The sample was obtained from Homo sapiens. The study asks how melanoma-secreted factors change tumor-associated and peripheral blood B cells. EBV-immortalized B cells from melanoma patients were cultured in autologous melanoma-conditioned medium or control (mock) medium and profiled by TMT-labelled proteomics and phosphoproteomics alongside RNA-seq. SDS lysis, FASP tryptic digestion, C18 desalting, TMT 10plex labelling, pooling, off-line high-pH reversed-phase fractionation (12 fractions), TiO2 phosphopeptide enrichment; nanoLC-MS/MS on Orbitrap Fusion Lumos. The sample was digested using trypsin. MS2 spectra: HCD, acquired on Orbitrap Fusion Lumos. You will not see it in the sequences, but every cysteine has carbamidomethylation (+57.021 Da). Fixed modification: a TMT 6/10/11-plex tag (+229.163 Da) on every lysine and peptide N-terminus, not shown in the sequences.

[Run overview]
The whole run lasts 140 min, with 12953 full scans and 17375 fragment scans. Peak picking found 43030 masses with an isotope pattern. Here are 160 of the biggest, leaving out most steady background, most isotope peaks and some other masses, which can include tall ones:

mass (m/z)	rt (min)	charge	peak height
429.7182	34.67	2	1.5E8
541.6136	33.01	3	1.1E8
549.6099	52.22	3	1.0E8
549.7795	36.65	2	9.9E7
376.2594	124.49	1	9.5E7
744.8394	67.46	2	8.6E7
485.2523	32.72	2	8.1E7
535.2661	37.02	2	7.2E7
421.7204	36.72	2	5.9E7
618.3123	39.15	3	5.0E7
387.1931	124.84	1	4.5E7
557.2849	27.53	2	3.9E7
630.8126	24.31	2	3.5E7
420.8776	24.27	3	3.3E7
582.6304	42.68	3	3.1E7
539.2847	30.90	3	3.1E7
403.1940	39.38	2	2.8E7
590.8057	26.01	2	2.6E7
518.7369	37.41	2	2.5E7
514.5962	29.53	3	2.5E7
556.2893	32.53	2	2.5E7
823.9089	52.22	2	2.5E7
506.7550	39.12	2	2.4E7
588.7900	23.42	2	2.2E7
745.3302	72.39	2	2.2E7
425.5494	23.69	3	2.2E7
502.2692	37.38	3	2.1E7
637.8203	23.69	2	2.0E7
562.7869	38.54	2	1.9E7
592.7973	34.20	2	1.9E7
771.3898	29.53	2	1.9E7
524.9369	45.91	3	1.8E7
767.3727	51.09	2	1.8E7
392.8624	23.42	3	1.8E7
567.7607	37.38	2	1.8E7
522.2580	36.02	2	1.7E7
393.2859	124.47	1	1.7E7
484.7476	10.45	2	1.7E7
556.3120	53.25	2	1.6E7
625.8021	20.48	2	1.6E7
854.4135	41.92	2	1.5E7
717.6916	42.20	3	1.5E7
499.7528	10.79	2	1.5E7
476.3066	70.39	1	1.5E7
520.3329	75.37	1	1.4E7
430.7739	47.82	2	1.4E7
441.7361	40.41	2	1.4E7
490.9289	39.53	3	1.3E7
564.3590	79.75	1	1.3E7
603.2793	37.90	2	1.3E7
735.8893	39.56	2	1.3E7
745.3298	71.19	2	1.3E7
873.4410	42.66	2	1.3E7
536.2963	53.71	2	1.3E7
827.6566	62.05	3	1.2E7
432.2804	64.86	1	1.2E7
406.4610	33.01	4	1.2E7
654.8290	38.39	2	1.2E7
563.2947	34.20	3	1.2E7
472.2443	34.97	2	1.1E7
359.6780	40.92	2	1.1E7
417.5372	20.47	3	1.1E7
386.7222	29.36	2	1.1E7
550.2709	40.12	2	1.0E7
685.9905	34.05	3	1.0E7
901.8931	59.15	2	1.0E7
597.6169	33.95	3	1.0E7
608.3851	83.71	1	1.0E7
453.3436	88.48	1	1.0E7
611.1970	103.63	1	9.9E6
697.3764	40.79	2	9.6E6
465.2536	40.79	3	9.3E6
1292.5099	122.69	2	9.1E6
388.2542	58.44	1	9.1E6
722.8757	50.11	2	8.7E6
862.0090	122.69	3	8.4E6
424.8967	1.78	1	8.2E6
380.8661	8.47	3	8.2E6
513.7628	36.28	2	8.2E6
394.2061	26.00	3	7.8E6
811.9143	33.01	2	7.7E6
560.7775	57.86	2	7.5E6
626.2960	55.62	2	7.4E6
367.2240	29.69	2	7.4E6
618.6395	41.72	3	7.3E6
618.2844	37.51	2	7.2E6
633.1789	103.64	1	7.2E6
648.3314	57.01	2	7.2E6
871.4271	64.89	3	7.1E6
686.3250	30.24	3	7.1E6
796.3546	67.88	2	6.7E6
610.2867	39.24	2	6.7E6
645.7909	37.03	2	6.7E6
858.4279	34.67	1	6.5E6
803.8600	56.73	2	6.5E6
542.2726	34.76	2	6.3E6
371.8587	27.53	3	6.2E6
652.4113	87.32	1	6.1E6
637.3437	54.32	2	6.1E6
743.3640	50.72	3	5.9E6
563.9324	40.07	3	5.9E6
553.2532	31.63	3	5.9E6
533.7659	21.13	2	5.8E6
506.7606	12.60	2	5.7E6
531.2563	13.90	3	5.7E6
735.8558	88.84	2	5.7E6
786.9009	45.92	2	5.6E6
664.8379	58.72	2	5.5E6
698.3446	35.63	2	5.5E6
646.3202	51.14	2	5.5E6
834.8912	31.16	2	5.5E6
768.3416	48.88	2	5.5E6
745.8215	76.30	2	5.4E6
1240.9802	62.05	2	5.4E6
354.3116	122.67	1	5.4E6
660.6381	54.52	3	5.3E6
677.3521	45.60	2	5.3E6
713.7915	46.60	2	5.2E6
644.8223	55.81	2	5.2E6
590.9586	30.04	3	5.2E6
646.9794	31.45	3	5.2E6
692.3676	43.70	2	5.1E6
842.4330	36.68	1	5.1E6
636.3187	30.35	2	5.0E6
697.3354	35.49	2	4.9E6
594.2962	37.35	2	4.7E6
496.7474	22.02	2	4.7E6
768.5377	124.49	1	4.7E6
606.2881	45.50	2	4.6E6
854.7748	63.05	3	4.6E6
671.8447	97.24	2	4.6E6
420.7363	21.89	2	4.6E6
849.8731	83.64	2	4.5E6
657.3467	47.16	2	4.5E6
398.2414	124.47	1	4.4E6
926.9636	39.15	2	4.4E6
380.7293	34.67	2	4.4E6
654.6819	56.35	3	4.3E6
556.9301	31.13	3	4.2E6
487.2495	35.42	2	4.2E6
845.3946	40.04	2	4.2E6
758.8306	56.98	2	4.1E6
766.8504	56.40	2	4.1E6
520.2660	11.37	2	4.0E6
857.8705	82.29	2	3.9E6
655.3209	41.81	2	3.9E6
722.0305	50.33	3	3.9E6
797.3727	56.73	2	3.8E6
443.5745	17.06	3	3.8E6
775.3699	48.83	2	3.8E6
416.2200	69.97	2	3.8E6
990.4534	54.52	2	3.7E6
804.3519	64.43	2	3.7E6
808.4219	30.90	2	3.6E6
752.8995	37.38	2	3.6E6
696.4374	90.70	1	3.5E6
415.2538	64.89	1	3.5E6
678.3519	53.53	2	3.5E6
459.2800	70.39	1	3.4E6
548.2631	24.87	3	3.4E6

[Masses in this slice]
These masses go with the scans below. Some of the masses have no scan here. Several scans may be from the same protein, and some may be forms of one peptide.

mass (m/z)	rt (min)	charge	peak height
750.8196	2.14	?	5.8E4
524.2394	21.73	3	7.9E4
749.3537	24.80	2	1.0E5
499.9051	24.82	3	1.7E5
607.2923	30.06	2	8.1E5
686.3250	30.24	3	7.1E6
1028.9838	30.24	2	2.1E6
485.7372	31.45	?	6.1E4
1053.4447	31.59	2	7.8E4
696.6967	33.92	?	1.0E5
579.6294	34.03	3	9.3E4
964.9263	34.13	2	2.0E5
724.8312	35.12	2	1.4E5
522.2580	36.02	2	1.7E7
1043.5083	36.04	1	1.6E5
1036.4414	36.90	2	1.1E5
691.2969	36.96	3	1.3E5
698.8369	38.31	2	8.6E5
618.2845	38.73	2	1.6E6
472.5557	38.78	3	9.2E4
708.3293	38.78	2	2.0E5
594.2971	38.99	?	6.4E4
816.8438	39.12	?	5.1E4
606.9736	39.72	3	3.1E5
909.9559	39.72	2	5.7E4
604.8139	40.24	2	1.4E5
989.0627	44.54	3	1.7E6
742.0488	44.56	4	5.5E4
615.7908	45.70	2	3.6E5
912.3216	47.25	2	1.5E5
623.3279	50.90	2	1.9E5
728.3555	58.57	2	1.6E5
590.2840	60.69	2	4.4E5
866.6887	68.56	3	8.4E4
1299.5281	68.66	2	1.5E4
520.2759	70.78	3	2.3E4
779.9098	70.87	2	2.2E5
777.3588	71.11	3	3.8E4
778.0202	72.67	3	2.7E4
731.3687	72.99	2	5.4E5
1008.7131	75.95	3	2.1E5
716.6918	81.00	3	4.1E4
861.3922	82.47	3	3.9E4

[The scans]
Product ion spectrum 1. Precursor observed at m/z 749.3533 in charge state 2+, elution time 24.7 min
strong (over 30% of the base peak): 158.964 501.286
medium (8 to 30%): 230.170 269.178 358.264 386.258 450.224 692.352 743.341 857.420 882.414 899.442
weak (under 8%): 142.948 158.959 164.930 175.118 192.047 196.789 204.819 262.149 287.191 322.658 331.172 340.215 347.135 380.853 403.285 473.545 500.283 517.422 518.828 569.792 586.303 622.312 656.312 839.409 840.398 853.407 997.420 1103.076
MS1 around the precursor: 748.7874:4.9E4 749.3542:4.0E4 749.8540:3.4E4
Top hit: GVDPNSRNS[Phospho]SR (confidence 90%); GVDPNS[Phospho]RNSSR (confidence 10%)
These differ only in where the modification sits.
Assigned peaks (top candidate): y1 (175.118) | y2 (262.149) | y8 (997.420) | b1 (287.191) | b2 (386.258) | b3 (501.286) | y3-H3PO4 (331.172) | y8-H3PO4 (899.442) | y8-H3PO4^2 (450.224) | b9-H3PO4^2 (569.792) | a2 (358.264) | whole tag (230.170)

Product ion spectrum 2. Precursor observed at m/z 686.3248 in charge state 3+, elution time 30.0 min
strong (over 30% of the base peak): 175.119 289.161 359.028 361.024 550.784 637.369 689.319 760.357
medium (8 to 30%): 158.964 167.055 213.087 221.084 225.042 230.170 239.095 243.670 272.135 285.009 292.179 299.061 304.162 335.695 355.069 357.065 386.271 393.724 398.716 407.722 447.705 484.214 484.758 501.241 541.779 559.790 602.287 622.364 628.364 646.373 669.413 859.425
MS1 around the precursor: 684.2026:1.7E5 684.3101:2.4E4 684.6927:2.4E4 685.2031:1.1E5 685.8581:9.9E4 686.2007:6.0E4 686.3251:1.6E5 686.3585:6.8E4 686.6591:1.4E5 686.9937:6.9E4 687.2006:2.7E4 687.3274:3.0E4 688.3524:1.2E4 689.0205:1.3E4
Top hit: RQS[Phospho]SGSATNVASTPDNR (confidence 90%); RQSS[Phospho]GSATNVASTPDNR (confidence 5%)
These differ only in where the modification sits.
Assigned peaks (top candidate): y1 (175.119) | y2 (289.161) | y4 (501.241) | y5 (602.287) | y6 (689.319) | y7 (760.357) | y8 (859.425) | b1 (386.271) | y2-NH3 (272.135) | y4-NH3 (484.214) | b3-H3PO4^2 (292.179) | b4-H3PO4^2 (335.695) | b6-H3PO4^2 (407.722) | b6-H2O^2 (447.705) | b9-H3PO4^2 (550.784) | int. PD (213.087) | whole tag (230.170)

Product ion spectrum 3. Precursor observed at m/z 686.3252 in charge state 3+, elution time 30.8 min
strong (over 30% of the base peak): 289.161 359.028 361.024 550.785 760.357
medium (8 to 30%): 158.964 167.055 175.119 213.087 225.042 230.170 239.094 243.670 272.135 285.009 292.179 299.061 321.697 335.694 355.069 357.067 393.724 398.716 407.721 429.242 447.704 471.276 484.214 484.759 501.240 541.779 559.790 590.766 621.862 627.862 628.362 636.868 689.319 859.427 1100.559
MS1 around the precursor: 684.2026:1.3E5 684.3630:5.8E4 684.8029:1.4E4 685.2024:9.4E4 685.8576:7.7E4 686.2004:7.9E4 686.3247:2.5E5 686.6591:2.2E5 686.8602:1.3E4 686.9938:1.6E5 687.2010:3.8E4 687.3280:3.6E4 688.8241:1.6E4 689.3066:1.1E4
Same precursor as scan 2. The peaks in common include scan 2's y1, y2, y4, y6, y7 and y8.
Top hit: RQS[Phospho]SGSATNVASTPDNR (confidence 85%); RQSS[Phospho]GSATNVASTPDNR (confidence 10%)
These differ only in where the modification sits.
Assigned peaks (top candidate): y1 (175.119) | y2 (289.161) | y4 (501.240) | y6 (689.319) | y7 (760.357) | y8 (859.427) | y2-NH3 (272.135) | y4-NH3 (484.214) | b3-H3PO4^2 (292.179) | b4-H3PO4^2 (335.694) | b6-H3PO4^2 (407.721) | b6-H2O^2 (447.704) | b9-H3PO4 (1100.559) | b9-H3PO4^2 (550.785) | b9-H2O^2 (590.766) | int. PD (213.087) | whole tag (230.170)

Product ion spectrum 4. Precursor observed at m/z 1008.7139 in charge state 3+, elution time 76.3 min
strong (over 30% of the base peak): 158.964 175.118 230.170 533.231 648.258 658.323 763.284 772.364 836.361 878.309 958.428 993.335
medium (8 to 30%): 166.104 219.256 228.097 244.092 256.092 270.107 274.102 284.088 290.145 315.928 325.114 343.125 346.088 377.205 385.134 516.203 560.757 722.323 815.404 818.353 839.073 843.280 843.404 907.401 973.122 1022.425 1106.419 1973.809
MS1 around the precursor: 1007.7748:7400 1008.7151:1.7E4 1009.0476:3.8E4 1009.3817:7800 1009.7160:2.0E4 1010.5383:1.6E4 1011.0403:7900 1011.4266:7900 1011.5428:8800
Top hit: M[Oxidation]ESEGGADDS[Phospho]AEEGDLLDDDDNEDR (confidence 99%)
Assigned peaks: y1 (175.118) | y2 (290.145) | y4 (533.231) | y5 (648.258) | y6 (763.284) | y7 (878.309) | y8 (993.335) | y9 (1106.419) | b1 (377.205) | b4 (722.323) | b6 (836.361) | b7 (907.401) | b8 (1022.425) | y4-NH3 (516.203) | b4-CH4SO (658.323) | b6-CH4SO (772.364) | b6-H2O (818.353) | b7-CH4SO (843.404) | b8-CH4SO (958.428) | int. NE (244.092) | int. SEG-H2O (256.092) | int. SEG (274.102) | int. DDD (346.088) | whole tag (230.170)

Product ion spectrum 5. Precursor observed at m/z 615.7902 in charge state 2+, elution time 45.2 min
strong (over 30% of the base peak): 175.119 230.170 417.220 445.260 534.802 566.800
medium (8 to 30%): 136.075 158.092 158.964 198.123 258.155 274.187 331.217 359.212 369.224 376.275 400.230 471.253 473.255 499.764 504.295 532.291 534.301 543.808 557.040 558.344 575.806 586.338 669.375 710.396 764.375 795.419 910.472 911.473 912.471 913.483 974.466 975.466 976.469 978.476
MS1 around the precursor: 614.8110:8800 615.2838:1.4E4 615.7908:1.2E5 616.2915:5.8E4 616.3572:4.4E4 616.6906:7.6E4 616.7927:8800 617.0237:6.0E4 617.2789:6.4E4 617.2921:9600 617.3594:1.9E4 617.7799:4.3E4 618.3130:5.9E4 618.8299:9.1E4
Top hit: GSASYS[Phospho]PPR (confidence 40%)
Assigned peaks: y1 (175.119) | y3 (369.224) | b3 (445.260) | b4 (532.291) | y1-NH3 (158.092) | b6-H3PO4 (764.375) | a4 (504.295) | precursor-H3PO4^2 (566.800) | Imm-Y (136.075) | whole tag (230.170)

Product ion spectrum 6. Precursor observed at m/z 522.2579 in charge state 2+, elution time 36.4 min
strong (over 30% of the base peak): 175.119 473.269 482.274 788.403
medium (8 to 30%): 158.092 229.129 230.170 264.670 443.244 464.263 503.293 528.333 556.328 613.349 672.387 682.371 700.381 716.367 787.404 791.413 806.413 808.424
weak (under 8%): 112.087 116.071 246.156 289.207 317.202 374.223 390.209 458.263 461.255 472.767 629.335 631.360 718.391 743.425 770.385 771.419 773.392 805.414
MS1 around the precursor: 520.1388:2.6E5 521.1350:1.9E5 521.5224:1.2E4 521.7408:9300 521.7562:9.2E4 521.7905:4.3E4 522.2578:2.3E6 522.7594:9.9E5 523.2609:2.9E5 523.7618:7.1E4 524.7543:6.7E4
Top hit: SGS[Phospho]LGSAR (confidence 99%)
Assigned peaks: y1 (175.119) | y2 (246.156) | y4 (390.209) | y5 (503.293) | b1 (317.202) | b2 (374.223) | y1-NH3 (158.092) | y2-NH3 (229.129) | y7-H3PO4 (629.335) | b3-H3PO4 (443.244) | b4-H3PO4 (556.328) | b5-H3PO4 (613.349) | b6-H3PO4 (700.381) | b7-H3PO4 (771.419) | a1 (289.207) | precursor-H3PO4^2 (473.269) | Imm-R-NH3 (112.087) | whole tag (230.170)

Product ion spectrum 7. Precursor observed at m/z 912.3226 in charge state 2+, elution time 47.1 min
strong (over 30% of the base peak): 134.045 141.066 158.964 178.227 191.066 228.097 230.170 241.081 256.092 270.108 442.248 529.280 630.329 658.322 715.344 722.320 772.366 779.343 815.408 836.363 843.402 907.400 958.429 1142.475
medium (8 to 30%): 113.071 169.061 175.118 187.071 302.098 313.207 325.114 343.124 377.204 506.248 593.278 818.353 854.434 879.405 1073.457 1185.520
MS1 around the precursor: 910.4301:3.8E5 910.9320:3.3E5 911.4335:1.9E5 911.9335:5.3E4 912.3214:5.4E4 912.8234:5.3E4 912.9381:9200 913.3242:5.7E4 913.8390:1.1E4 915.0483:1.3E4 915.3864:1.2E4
Against scan 4, this peptide measures about 1200.49 Da lighter. Shared peaks include scan 4's b1, b4, b6 and b7.
Top hit: M[Oxidation]ESEGGADDS[Phospho]AEEGD (confidence 99%)
Assigned peaks: y1 (134.045) | y2 (191.066) | b1 (377.204) | b2 (506.248) | b3 (593.278) | b4 (722.320) | b5 (779.343) | b6 (836.363) | b7 (907.400) | y3-H2O (302.098) | b2-CH4SO (442.248) | b3-CH4SO (529.280) | b4-CH4SO (658.322) | b5-CH4SO (715.344) | b6-CH4SO (772.366) | b6-H2O (818.353) | b7-CH4SO (843.402) | b8-CH4SO (958.429) | b9-CH4SO (1073.457) | a7 (879.405) | whole tag (230.170)

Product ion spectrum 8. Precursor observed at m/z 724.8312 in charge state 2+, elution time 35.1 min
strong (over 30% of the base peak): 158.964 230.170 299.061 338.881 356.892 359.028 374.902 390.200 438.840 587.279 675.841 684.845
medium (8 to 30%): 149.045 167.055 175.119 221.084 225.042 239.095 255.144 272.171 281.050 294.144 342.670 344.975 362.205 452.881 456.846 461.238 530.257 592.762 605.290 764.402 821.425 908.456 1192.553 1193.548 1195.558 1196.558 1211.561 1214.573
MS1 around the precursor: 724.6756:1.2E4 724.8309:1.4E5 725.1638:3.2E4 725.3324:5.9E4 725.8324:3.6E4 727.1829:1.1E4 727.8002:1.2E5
Top hit: CAS[Phospho]GPPPNSPR (confidence 99%)
Assigned peaks: y1 (175.119) | y2 (272.171) | y7 (764.402) | y8 (821.425) | b1 (390.200) | b2 (461.238) | y2-NH3 (255.144) | b3-H3PO4 (530.257) | b4-H3PO4 (587.279) | a1 (362.205) | precursor-H3PO4^2 (675.841) | whole tag (230.170)

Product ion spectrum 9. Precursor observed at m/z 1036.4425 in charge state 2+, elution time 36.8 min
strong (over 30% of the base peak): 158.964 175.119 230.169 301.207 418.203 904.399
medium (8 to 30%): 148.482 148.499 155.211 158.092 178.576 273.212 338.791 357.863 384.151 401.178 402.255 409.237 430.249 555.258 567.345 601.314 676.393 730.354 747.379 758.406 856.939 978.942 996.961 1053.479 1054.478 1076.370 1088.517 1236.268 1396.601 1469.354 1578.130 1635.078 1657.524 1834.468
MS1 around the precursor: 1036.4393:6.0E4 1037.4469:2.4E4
Top hit: AENGERS[Phospho]DLEEDNER (confidence 99%)
Assigned peaks: y1 (175.119) | y3 (418.203) | y7 (904.399) | b1 (301.207) | b2 (430.249) | b4 (601.314) | b5 (730.354) | y1-NH3 (158.092) | y3-NH3 (401.178) | a1 (273.212) | a2 (402.255) | whole tag (230.169)

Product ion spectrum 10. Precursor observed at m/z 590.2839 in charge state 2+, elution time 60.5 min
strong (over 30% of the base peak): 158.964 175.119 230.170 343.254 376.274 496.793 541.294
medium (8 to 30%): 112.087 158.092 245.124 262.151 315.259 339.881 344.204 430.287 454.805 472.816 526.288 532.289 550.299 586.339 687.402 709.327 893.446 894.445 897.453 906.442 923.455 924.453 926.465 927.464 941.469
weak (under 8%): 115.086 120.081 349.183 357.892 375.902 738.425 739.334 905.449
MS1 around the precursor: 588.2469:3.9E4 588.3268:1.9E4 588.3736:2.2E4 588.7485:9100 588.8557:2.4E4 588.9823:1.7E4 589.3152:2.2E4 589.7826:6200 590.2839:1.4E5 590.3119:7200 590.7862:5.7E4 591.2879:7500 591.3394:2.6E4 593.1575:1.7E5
Top hit: LSSS[Phospho]FSSR (confidence 55%); LSS[Phospho]SFSSR (confidence 35%)
These differ only in where the modification sits.
Assigned peaks (top candidate): y1 (175.119) | y2 (262.151) | y3 (349.183) | b1 (343.254) | b2 (430.287) | y1-NH3 (158.092) | y2-NH3 (245.124) | y7-H3PO4 (739.334) | b4-H3PO4 (586.339) | a1 (315.259) | precursor-H3PO4^2 (541.294) | Imm-R-NH3 (112.087) | Imm-F (120.081) | whole tag (230.170)

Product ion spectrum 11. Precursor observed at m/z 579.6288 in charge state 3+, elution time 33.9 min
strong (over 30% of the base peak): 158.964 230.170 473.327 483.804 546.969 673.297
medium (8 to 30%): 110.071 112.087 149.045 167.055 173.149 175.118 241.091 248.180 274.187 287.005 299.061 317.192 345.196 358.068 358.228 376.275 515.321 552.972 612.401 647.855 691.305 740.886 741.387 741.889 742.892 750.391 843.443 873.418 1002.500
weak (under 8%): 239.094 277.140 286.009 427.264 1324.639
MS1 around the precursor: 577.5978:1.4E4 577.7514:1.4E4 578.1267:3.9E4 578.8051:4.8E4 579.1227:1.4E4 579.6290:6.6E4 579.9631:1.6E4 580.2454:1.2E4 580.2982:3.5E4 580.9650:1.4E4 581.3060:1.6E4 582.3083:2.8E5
Top hit: DSGS[Phospho]DLSHRPK (confidence 55%); DS[Phospho]GSDLSHRPK (confidence 45%)
These differ only in where the modification sits.
Assigned peaks (top candidate): y1 (376.275) | y2 (473.327) | y5^2 (427.264) | y6^2 (483.804) | b1 (345.196) | y3-NH3 (612.401) | y10-H3PO4^2 (647.855) | b5-H3PO4 (673.297) | b7-H3PO4 (873.418) | precursor-H3PO4^3 (546.969) | Imm-H (110.071) | Imm-R-NH3 (112.087) | whole tag (230.170)

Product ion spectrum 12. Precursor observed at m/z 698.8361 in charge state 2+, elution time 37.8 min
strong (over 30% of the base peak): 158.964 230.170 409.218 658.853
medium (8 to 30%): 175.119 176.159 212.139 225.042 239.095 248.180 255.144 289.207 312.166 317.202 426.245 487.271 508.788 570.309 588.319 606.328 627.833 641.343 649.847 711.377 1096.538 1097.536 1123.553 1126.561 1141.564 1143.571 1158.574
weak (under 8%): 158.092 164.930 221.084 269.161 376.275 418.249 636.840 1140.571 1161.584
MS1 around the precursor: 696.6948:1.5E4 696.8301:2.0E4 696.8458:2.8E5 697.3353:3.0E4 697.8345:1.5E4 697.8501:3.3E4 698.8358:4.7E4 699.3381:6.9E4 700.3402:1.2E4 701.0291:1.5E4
Top hit: STST[Phospho]PTSPGPR (confidence 45%); STS[Phospho]TPTSPGPR (confidence 40%); STSTPTS[Phospho]PGPR (confidence 10%)
These differ only in where the modification sits.
Assigned peaks (top candidate): y1 (175.119) | y4 (426.245) | y7 (711.377) | b1 (317.202) | b2 (418.249) | y1-NH3 (158.092) | y2-NH3 (255.144) | y3-NH3 (312.166) | y4-NH3 (409.218) | b3-H2O (487.271) | b4-H3PO4 (588.319) | a1 (289.207) | precursor-H3PO4^2 (649.847) | whole tag (230.170)

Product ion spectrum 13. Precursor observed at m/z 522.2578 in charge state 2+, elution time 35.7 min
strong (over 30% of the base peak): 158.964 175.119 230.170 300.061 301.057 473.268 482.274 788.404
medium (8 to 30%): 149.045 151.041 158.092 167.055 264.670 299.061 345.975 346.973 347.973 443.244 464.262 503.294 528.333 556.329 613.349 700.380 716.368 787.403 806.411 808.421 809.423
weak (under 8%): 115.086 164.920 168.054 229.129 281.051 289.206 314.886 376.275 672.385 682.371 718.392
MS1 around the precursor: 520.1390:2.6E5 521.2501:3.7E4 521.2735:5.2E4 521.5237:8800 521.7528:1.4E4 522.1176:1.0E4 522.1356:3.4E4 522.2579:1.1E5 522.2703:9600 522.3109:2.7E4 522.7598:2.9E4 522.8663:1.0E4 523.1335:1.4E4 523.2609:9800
Top hit: SGS[Phospho]LGSAR (confidence 60%); S[Phospho]GSLGSAR (confidence 40%)
These differ only in where the modification sits.
Assigned peaks (top candidate): y1 (175.119) | y5 (503.294) | y1-NH3 (158.092) | y2-NH3 (229.129) | b3-H3PO4 (443.244) | b4-H3PO4 (556.329) | b5-H3PO4 (613.349) | b6-H3PO4 (700.380) | a1 (289.206) | precursor-H3PO4^2 (473.268) | whole tag (230.170)

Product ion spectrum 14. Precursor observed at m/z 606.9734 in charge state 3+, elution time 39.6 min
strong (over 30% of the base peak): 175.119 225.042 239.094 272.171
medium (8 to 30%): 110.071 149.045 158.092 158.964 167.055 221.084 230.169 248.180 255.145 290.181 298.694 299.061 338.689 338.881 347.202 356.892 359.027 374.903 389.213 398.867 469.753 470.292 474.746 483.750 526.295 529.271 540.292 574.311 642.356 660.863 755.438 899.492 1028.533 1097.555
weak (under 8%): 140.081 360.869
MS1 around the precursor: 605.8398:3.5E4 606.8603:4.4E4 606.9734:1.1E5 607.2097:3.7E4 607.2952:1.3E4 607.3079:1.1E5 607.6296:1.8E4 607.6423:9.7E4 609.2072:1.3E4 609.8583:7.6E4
Top hit: RTHS[Phospho]EGSLLQEPR (confidence 98%)
Assigned peaks: y1 (175.119) | y2 (272.171) | y4 (529.271) | y5 (642.356) | y6 (755.438) | y8 (899.492) | y9 (1028.533) | y1-NH3 (158.092) | y2-NH3 (255.145) | y10-H3PO4 (1097.555) | b2-NH3 (470.292) | b4-H3PO4^2 (347.202) | b7-H3PO4^2 (483.750) | b8-H3PO4^2 (540.292) | b10-H3PO4^2 (660.863) | precursor-H3PO4^3 (574.311) | Imm-H (110.071) | whole tag (230.169)

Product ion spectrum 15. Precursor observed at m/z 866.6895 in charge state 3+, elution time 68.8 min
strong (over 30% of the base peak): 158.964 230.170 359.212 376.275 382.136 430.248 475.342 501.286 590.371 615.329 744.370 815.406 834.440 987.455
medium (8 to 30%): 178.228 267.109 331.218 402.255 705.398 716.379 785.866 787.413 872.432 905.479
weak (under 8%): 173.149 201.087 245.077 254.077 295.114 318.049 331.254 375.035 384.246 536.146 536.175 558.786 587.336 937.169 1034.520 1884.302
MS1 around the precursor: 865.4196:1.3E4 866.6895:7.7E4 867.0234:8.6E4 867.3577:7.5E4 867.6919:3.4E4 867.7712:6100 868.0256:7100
Top hit: EAANEAGDS[Phospho]S[Phospho]QDEAEDDVK (confidence 99%)
Assigned peaks: y1 (376.275) | y2 (475.342) | y3 (590.371) | y4 (705.398) | y5 (834.440) | y6 (905.479) | y7 (1034.520) | b1 (359.212) | b2 (430.248) | b3 (501.286) | b4 (615.329) | b5 (744.370) | b6 (815.406) | b7 (872.432) | b8 (987.455) | a1 (331.218) | a2 (402.255) | a4 (587.336) | a5 (716.379) | a6 (787.413) | int. EA (201.087) | int. DE (245.077) | whole tag (230.170)

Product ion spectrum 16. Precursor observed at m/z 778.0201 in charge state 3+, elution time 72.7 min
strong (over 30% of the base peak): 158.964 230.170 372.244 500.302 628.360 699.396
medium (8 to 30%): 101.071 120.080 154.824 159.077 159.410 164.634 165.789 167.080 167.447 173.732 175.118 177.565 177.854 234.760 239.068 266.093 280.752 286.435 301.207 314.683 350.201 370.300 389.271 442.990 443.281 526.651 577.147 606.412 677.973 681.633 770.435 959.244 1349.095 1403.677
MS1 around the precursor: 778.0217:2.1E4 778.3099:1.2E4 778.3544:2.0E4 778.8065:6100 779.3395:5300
Top hit: AAQQAASSSGQGQQAQT[Phospho]PTGF picked at isotope +2 (confidence 45%); AAQQAAS[Phospho]SSGQGQQAQTPTGF picked at isotope +2 (confidence 10%); AAQQAASS[Phospho]SGQGQQAQTPTGF picked at isotope +2 (confidence 10%); AAQQAASSSGQGQQAQTPT[Phospho]GF picked at isotope +2 (confidence 5%)
These differ only in where the modification sits.
Assigned peaks (top candidate): b1 (301.207) | b2 (372.244) | b3 (500.302) | b4 (628.360) | b5 (699.396) | b6 (770.435) | Imm-Q (101.071) | Imm-F (120.080) | whole tag (230.170)

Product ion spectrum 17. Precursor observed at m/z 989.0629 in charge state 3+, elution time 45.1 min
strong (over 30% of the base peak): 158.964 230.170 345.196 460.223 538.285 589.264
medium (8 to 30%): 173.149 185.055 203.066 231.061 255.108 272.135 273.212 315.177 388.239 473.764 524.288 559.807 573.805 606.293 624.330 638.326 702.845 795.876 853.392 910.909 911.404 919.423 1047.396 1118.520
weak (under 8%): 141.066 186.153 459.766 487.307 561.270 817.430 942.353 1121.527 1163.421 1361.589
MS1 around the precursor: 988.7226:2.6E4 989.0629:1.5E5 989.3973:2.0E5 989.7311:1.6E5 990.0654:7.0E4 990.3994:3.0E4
Top hit: DDEKEAEEGEDDRDS[Phospho]ANGEDDS (confidence 95%); DDEKEAEEGEDDRDSANGEDDS[Phospho] (confidence 5%)
These differ only in where the modification sits.
Assigned peaks (top candidate): b1 (345.196) | b2 (460.223) | b3 (589.264) | b4^2 (473.764) | b5^2 (538.285) | b6^2 (573.805) | b7^2 (638.326) | b8^2 (702.845) | b10^2 (795.876) | b11^2 (853.392) | b12^2 (910.909) | y2-H2O (203.066) | y10-H3PO4 (1047.396) | a3 (561.270) | int. DD (231.061) | int. DR (272.135) | int. EK (487.307) | whole tag (230.170) | b12^2+i (911.404)

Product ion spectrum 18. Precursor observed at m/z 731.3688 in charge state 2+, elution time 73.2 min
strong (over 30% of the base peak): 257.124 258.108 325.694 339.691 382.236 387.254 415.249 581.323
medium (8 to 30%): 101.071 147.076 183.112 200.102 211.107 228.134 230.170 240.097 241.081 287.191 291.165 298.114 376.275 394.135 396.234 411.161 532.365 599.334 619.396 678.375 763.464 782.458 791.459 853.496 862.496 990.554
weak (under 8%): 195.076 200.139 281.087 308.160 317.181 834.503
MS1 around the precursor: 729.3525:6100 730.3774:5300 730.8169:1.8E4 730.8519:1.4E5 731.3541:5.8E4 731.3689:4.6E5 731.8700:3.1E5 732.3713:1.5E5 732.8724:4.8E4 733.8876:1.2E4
Top hit: GQPS[Phospho]PLAQVQQ (confidence 99%)
Assigned peaks: y1 (147.076) | b1 (287.191) | b2 (415.249) | y2-H2O (257.124) | y2-NH3 (258.108) | b4-H3PO4 (581.323) | b5-H3PO4 (678.375) | b6-H3PO4 (791.459) | b7-H3PO4 (862.496) | b8-H3PO4 (990.554) | a2 (387.254) | Imm-Q (101.071) | whole tag (230.170)

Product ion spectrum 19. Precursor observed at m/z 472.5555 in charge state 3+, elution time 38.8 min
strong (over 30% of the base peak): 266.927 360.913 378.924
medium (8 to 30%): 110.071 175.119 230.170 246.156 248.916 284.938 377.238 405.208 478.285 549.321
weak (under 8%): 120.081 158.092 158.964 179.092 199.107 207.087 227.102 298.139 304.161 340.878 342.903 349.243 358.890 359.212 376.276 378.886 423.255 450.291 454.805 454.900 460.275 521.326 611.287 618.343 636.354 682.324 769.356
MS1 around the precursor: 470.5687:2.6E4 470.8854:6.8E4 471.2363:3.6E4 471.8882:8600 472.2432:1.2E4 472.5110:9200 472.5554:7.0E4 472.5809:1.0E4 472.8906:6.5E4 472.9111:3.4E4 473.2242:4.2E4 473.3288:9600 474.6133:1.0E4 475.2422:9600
Top hit: FTASAS[Phospho]HTER (confidence 98%)
Assigned peaks: y1 (175.119) | y2 (304.161) | y3 (405.208) | b1 (377.238) | b2 (478.285) | b3 (549.321) | b4 (636.354) | y1-NH3 (158.092) | y5-H3PO4 (611.287) | y6-H3PO4 (682.324) | y7-H3PO4 (769.356) | b2-H2O (460.275) | b4-H2O (618.343) | a1 (349.243) | a2 (450.291) | a3 (521.326) | Imm-H (110.071) | Imm-F (120.081) | whole tag (230.170)

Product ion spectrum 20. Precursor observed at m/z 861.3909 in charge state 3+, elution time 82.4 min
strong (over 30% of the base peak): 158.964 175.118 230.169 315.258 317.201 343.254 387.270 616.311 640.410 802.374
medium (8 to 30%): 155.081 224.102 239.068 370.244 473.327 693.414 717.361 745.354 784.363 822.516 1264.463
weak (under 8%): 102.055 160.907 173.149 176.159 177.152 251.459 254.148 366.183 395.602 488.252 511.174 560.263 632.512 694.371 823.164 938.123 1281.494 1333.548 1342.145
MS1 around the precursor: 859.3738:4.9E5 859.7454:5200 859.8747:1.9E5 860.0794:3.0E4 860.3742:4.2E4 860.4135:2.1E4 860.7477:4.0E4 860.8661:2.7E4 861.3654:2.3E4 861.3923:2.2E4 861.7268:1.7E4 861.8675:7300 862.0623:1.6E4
Top hit: SPSDEGPGSM[Oxidation]GDDGQLS[Phospho]PGVLVR (confidence 90%)
Assigned peaks: y1 (175.118) | y3 (387.270) | y6 (640.410) | b1 (317.201) | b4 (616.311) | b5 (745.354) | b6 (802.374) | y3-NH3 (370.244) | y8-H3PO4 (822.516) | b6-H2O (784.363) | a5 (717.361) | int. GP (155.081) | int. PGV (254.148) | Imm-E (102.055) | whole tag (230.169)

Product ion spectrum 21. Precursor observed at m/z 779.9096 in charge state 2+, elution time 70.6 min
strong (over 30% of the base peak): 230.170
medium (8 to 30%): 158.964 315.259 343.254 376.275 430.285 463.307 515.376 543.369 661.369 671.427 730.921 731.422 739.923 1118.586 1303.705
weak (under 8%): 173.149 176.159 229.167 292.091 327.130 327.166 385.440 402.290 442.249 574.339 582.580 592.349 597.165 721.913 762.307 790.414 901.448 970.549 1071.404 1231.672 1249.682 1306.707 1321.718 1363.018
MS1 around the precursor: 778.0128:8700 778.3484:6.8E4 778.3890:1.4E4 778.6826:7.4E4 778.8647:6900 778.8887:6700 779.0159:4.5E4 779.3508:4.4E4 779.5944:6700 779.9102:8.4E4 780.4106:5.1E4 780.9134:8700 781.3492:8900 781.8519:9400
Top hit: LSLQES[Phospho]ESK (confidence 99%)
Assigned peaks: y1 (376.275) | y2 (463.307) | y3 (592.349) | b1 (343.254) | b2 (430.285) | b3 (543.369) | b4 (671.427) | y3-H2O (574.339) | y4-H3PO4 (661.369) | y5-H3PO4 (790.414) | y8-H3PO4 (1118.586) | a1 (315.259) | a2 (402.290) | a3 (515.376) | precursor-H3PO4^2 (730.921) | whole tag (230.170) | precursor-H3PO4^2+i (731.422)

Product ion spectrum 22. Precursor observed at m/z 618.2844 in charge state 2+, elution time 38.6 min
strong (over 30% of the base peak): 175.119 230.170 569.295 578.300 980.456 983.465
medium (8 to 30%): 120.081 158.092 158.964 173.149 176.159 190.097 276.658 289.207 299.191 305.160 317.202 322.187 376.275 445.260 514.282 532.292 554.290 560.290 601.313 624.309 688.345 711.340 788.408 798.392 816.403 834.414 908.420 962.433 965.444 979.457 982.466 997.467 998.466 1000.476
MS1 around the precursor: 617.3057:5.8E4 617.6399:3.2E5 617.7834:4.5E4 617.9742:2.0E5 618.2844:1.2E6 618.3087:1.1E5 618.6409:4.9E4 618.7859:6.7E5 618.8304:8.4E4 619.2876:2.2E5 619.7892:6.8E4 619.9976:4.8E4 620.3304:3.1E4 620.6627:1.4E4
Top hit: SQS[Phospho]SSQFR (confidence 70%); SQSS[Phospho]SQFR (confidence 15%); SQSSS[Phospho]QFR (confidence 10%); S[Phospho]QSSSQFR (confidence 5%)
These differ only in where the modification sits.
Assigned peaks (top candidate): y1 (175.119) | y2 (322.187) | y5 (624.309) | b1 (317.202) | b2 (445.260) | y1-NH3 (158.092) | y2-NH3 (305.160) | b3-H3PO4 (514.282) | b4-H3PO4 (601.313) | b5-H3PO4 (688.345) | b6-H3PO4 (816.403) | a1 (289.207) | precursor-H3PO4^2 (569.295) | Imm-F (120.081) | whole tag (230.170)

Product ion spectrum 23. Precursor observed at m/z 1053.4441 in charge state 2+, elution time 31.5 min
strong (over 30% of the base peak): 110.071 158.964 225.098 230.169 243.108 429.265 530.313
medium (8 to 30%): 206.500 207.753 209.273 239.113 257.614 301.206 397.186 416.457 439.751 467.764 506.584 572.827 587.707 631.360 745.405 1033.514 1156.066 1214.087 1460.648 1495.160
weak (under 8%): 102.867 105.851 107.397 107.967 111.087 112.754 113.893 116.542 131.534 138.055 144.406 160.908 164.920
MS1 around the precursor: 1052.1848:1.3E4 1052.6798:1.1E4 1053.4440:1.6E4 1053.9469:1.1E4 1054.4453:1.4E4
Top hit: AQTTNSNSSSSS[Phospho]DVSTHS (confidence 20%); AQTTNSNSSS[Phospho]SSDVSTHS (confidence 20%); AQTTNSNSSSS[Phospho]SDVSTHS (confidence 15%); AQTTNSNSS[Phospho]SSSDVSTHS (confidence 10%)
These differ only in where the modification sits.
Assigned peaks (top candidate): y2 (243.108) | b1 (301.206) | b2 (429.265) | b3 (530.313) | b4 (631.360) | b5 (745.405) | b8 (1033.514) | y2-H2O (225.098) | Imm-H (110.071) | whole tag (230.169)

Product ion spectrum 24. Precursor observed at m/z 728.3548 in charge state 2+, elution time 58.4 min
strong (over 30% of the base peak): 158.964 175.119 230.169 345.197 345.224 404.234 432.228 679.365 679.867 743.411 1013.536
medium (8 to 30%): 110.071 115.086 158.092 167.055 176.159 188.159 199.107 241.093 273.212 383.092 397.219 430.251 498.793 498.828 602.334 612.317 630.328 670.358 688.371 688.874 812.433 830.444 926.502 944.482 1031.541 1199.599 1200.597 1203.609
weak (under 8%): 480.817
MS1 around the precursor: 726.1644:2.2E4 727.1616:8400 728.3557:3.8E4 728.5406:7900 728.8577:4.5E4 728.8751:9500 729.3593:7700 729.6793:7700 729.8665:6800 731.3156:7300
Top hit: DSPTLSNS[Phospho]GIR (confidence 95%)
Assigned peaks: y1 (175.119) | y3 (345.224) | b1 (345.197) | b2 (432.228) | b4 (630.328) | b5 (743.411) | b6 (830.444) | b7 (944.482) | y1-NH3 (158.092) | y9-H3PO4 (926.502) | y10-H3PO4 (1013.536) | b4-H2O (612.317) | b6-H2O (812.433) | a2 (404.234) | a4 (602.334) | precursor-H3PO4^2 (679.365) | int. PT (199.107) | whole tag (230.169) | precursor-H3PO4^2+i (679.867)

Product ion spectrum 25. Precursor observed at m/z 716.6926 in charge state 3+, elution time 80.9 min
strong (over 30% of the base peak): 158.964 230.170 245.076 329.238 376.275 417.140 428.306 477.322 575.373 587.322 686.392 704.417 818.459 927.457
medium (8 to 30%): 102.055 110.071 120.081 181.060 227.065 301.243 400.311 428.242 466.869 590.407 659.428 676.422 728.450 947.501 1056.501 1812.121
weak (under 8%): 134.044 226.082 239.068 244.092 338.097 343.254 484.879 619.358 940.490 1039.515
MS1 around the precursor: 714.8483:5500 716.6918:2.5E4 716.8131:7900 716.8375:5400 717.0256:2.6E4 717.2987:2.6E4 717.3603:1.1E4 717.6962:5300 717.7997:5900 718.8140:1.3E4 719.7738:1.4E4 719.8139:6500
Top hit: VVFENEQDNSS[Phospho]LTK (confidence 85%); VVFENEQDNS[Phospho]SLTK (confidence 10%)
These differ only in where the modification sits.
Assigned peaks (top candidate): y1 (376.275) | y2 (477.322) | y3 (590.407) | b1 (329.238) | b2 (428.306) | b3 (575.373) | b4 (704.417) | b5 (818.459) | b6 (947.501) | y4-H3PO4 (659.428) | a1 (301.243) | a2 (400.311) | a4 (676.422) | int. EN-H2O (226.082) | int. EN (244.092) | Imm-E (102.055) | Imm-F (120.081) | whole tag (230.170)

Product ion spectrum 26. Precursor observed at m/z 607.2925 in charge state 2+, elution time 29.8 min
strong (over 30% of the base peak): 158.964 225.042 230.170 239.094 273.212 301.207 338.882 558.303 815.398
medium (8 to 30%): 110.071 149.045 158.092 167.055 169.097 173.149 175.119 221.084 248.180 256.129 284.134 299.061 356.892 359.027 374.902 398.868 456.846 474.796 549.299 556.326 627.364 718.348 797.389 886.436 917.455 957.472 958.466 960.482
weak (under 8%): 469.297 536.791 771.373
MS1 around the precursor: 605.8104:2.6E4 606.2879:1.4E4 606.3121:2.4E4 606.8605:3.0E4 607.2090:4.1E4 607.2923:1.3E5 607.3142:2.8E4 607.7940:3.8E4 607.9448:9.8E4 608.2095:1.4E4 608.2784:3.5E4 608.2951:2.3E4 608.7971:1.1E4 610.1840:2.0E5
Top hit: APASATS[Phospho]GSR (confidence 45%); APASATSGS[Phospho]R (confidence 40%); APASAT[Phospho]SGSR (confidence 15%)
These differ only in where the modification sits.
Assigned peaks (top candidate): y1 (175.119) | b1 (301.207) | b3 (469.297) | b4 (556.326) | b5 (627.364) | y1-NH3 (158.092) | y8-H3PO4 (718.348) | y9-H3PO4 (815.398) | a1 (273.212) | precursor-H3PO4^2 (558.303) | int. PAS (256.129) | whole tag (230.170)

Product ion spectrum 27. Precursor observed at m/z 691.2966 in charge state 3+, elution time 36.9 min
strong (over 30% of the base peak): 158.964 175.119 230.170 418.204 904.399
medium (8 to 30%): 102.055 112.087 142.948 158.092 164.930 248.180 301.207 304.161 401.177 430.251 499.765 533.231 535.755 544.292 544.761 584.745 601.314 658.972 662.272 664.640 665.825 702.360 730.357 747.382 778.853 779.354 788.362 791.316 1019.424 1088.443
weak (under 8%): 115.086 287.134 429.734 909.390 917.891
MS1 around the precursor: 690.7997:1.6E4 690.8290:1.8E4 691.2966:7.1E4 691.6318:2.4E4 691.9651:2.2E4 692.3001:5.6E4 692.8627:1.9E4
Same neutral mass as scan 9, in a different charge state and at about the same time. The peaks in common include that scan's b1, b2, b4, b5, y1, y3 and y7.
Top hit: AENGERS[Phospho]DLEEDNER (confidence 99%)
Assigned peaks: y1 (175.119) | y2 (304.161) | y3 (418.204) | y4 (533.231) | y5 (662.272) | y6 (791.316) | y7 (904.399) | y8 (1019.424) | b1 (301.207) | b2 (430.251) | b3 (544.292) | b4 (601.314) | b5 (730.357) | b8^2 (584.745) | y1-NH3 (158.092) | y2-NH3 (287.134) | y3-NH3 (401.177) | y9-H3PO4 (1088.443) | b8-H3PO4^2 (535.755) | b12-H3PO4^2 (778.853) | a5 (702.360) | Imm-E (102.055) | Imm-R-NH3 (112.087) | whole tag (230.170) | b12-H3PO4^2+i (779.354)

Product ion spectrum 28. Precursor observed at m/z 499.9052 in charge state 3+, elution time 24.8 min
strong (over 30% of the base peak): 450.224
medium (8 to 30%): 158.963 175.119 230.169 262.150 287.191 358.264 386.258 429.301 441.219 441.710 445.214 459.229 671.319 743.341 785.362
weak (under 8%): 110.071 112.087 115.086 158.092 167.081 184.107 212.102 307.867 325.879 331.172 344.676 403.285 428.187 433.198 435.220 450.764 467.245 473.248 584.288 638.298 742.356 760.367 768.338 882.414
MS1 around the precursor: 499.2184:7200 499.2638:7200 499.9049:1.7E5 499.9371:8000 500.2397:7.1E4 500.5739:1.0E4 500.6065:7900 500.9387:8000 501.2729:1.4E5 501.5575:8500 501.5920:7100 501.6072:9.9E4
Same neutral mass as scan 1, at another charge and at about the same time. Recurring here: that scan's b1, b2, y1 and y2.
Top hit: GVDPNSRNS[Phospho]SR (confidence 75%); GVDPNSRNSS[Phospho]R (confidence 15%)
These differ only in where the modification sits.
Assigned peaks (top candidate): y1 (175.119) | y2 (262.150) | b1 (287.191) | b2 (386.258) | y1-NH3 (158.092) | y3-H3PO4 (331.172) | y4-H3PO4 (445.214) | y6-H3PO4^2 (344.676) | y8-H3PO4^2 (450.224) | a2 (358.264) | precursor-H3PO4^3 (467.245) | int. PN-CO (184.107) | int. PN (212.102) | Imm-R-NH3 (112.087) | whole tag (230.169)

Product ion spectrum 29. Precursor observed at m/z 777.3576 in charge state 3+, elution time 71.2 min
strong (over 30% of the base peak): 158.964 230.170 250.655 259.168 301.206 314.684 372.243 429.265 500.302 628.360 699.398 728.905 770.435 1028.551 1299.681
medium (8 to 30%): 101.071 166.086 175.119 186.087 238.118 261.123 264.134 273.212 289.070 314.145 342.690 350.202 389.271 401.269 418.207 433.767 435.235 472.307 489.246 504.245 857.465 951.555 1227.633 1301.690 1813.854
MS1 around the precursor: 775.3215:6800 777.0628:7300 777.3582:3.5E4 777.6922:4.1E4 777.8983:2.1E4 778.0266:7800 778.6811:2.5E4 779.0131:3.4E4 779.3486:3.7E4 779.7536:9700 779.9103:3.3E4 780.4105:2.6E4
Top hit: AAQQAASSSGQGQQAQT[Phospho]PTGF (confidence 60%); AAQQAASS[Phospho]SGQGQQAQTPTGF (confidence 15%); AAQQAASSS[Phospho]GQGQQAQTPTGF (confidence 10%); AAQQAASSSGQGQQAQTPT[Phospho]GF (confidence 5%)
These differ only in where the modification sits.
Assigned peaks (top candidate): y1 (166.086) | b1 (301.206) | b2 (372.243) | b3 (500.302) | b4 (628.360) | b5 (699.398) | b6 (770.435) | b7 (857.465) | y5-H3PO4 (504.245) | a1 (273.212) | a3 (472.307) | int. QGQ (314.145) | Imm-Q (101.071) | whole tag (230.170)

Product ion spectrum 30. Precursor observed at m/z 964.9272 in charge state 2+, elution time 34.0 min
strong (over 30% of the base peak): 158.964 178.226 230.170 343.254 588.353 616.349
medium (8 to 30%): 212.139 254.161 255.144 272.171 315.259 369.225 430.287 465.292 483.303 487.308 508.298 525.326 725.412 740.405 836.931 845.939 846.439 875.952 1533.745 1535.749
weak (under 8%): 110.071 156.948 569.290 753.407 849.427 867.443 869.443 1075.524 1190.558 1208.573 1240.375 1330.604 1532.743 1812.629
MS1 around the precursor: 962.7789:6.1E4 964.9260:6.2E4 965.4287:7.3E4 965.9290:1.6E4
Top hit: LSGEHS[Phospho]ESST[Phospho]PRPR (confidence 35%); LSGEHSES[Phospho]ST[Phospho]PRPR (confidence 25%); LSGEHSESS[Phospho]T[Phospho]PRPR (confidence 20%); LSGEHS[Phospho]ES[Phospho]STPRPR (confidence 5%)
These differ only in where the modification sits.
Assigned peaks (top candidate): y2 (272.171) | y4 (525.326) | b1 (343.254) | b2 (430.287) | b3 (487.308) | b4 (616.349) | b5 (753.407) | y2-H2O (254.161) | y2-NH3 (255.144) | y4-NH3 (508.298) | a1 (315.259) | a4 (588.353) | a5 (725.412) | Imm-H (110.071) | whole tag (230.170)

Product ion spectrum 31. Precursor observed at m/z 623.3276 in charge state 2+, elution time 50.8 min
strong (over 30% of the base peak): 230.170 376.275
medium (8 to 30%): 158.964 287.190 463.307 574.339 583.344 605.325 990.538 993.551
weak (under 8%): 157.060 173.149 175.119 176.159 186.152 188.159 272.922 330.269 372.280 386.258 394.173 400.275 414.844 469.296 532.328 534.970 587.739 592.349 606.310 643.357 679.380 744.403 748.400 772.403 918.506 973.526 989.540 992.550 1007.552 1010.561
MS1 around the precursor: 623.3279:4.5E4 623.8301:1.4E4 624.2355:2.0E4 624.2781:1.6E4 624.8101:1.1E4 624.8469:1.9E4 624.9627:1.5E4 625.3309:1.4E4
Top hit: GLS[Phospho]SSEK (confidence 95%)
Assigned peaks: y1 (376.275) | y3 (592.349) | y4 (679.380) | b1 (287.190) | b2 (400.275) | y5-H3PO4 (748.400) | b3-H3PO4 (469.296) | b5-H3PO4 (643.357) | b6-H3PO4 (772.403) | a2 (372.280) | precursor-H3PO4^2 (574.339) | whole tag (230.170)

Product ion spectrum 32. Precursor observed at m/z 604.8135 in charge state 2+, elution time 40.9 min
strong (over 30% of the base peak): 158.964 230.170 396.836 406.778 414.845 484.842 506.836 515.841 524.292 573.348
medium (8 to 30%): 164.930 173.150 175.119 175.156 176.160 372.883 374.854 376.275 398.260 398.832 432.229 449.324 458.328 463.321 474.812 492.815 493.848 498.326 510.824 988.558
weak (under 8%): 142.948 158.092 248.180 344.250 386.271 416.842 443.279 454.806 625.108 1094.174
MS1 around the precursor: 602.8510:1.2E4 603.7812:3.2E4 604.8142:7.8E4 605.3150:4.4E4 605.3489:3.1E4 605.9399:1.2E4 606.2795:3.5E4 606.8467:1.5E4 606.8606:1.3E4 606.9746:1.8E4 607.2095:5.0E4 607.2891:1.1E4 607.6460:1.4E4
Top hit: no reliable match

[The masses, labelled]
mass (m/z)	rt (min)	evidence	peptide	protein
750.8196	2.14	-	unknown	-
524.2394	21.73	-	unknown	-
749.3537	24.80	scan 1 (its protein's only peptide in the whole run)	GVDPNSRNS[Phospho]SR (site uncertain)	JPT1 (rests on one peptide)
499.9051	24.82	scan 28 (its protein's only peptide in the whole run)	GVDPNSRNS[Phospho]SR (site uncertain)	JPT1 (rests on one peptide)
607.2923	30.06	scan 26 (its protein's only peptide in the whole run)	APASATS[Phospho]GSR (site uncertain)	CDT1 (rests on one peptide)
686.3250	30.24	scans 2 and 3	RQS[Phospho]SGSATNVASTPDNR (site uncertain)	CLASP1
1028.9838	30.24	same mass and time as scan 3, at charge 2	RQS[Phospho]SGSATNVASTPDNR (site uncertain)	CLASP1
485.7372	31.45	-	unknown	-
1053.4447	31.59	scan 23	AQTTNSNSSSSS[Phospho]DVSTHS (only a guess)	CLASP1, if the peptide is right
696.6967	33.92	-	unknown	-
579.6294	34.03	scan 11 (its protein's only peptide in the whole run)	DSGS[Phospho]DLSHRPK (site uncertain)	KAT7 (rests on one peptide)
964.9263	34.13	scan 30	LSGEHS[Phospho]ESST[Phospho]PRPR (site uncertain)	POGZ
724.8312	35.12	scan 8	CAS[Phospho]GPPPNSPR	MAP4K1
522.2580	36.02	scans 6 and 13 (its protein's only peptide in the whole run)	SGS[Phospho]LGSAR	DENND4B (rests on one peptide)
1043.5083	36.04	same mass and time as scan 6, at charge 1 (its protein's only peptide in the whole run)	SGS[Phospho]LGSAR	DENND4B (rests on one peptide)
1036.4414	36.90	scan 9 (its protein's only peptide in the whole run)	AENGERS[Phospho]DLEEDNER	ZC3H15 (rests on one peptide)
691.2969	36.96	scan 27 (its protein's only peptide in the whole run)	AENGERS[Phospho]DLEEDNER	ZC3H15 (rests on one peptide)
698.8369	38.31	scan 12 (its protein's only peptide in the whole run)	STST[Phospho]PTSPGPR (site uncertain)	ATXN2L (rests on one peptide)
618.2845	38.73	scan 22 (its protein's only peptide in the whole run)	SQS[Phospho]SSQFR (site uncertain)	PPP2R5E (rests on one peptide)
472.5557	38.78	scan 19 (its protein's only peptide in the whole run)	FTASAS[Phospho]HTER	ZNF451 (rests on one peptide)
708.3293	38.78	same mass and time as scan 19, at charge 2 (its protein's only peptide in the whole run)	FTASAS[Phospho]HTER	ZNF451 (rests on one peptide)
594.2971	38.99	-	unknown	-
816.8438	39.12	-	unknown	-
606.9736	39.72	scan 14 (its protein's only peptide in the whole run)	RTHS[Phospho]EGSLLQEPR	RGS3 (rests on one peptide)
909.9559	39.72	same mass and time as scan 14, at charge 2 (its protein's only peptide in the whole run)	RTHS[Phospho]EGSLLQEPR	RGS3 (rests on one peptide)
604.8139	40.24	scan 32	unknown	-
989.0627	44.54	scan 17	DDEKEAEEGEDDRDS[Phospho]ANGEDDS (site uncertain)	HNRNPC
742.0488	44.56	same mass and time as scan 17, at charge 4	DDEKEAEEGEDDRDS[Phospho]ANGEDDS (site uncertain)	HNRNPC
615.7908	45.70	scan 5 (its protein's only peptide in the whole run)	GSASYS[Phospho]PPR (only a guess)	POLR1D, if the peptide is right (rests on one peptide)
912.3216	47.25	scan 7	M[Oxidation]ESEGGADDS[Phospho]AEEGD	HNRNPC
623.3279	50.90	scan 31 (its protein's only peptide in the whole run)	GLS[Phospho]SSEK	ZZZ3 (rests on one peptide)
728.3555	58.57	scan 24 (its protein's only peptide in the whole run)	DSPTLSNS[Phospho]GIR	ATP13A1 (rests on one peptide)
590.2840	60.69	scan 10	LSSS[Phospho]FSSR (site uncertain)	BAZ1A
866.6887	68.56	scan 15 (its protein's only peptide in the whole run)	EAANEAGDS[Phospho]S[Phospho]QDEAEDDVK	POLR3E (rests on one peptide)
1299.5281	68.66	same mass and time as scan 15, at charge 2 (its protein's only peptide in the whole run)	EAANEAGDS[Phospho]S[Phospho]QDEAEDDVK	POLR3E (rests on one peptide)
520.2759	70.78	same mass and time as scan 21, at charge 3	LSLQES[Phospho]ESK	BAZ1A
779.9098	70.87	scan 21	LSLQES[Phospho]ESK	BAZ1A
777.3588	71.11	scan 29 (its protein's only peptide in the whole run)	AAQQAASSSGQGQQAQT[Phospho]PTGF (site uncertain)	CSNK1A1 (rests on one peptide)
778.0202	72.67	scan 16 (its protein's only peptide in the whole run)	AAQQAASSSGQGQQAQT[Phospho]PTGF picked at isotope +2 (only a guess)	CSNK1A1, if the peptide is right (rests on one peptide)
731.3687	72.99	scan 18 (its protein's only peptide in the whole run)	GQPS[Phospho]PLAQVQQ	MAPK8 (or a close relative) (rests on one peptide)
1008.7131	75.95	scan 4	M[Oxidation]ESEGGADDS[Phospho]AEEGDLLDDDDNEDR	HNRNPC
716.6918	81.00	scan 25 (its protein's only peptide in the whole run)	VVFENEQDNSS[Phospho]LTK (site uncertain)	BLTP1 (rests on one peptide)
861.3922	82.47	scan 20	SPSDEGPGSM[Oxidation]GDDGQLS[Phospho]PGVLVR	MAP4K1

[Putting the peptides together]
- Scans 4, 7 and 17: 3 peptides of Heterogeneous nuclear ribonucleoproteins C1/C2 (HNRNPC, P07910). These scans cover residues 251-275 and 285-306 of its 306 residues.
- Scans 8 and 20: 2 peptides of Mitogen-activated protein kinase kinase kinase kinase 1 (MAP4K1, Q92918). These scans cover residues 405-438 of its 833 residues.
- Scans 10 and 21: 2 peptides of Bromodomain adjacent to zinc finger domain protein 1A (BAZ1A, Q9NRL2). These scans cover residues 1278-1285 and 1397-1405 of its 1556 residues.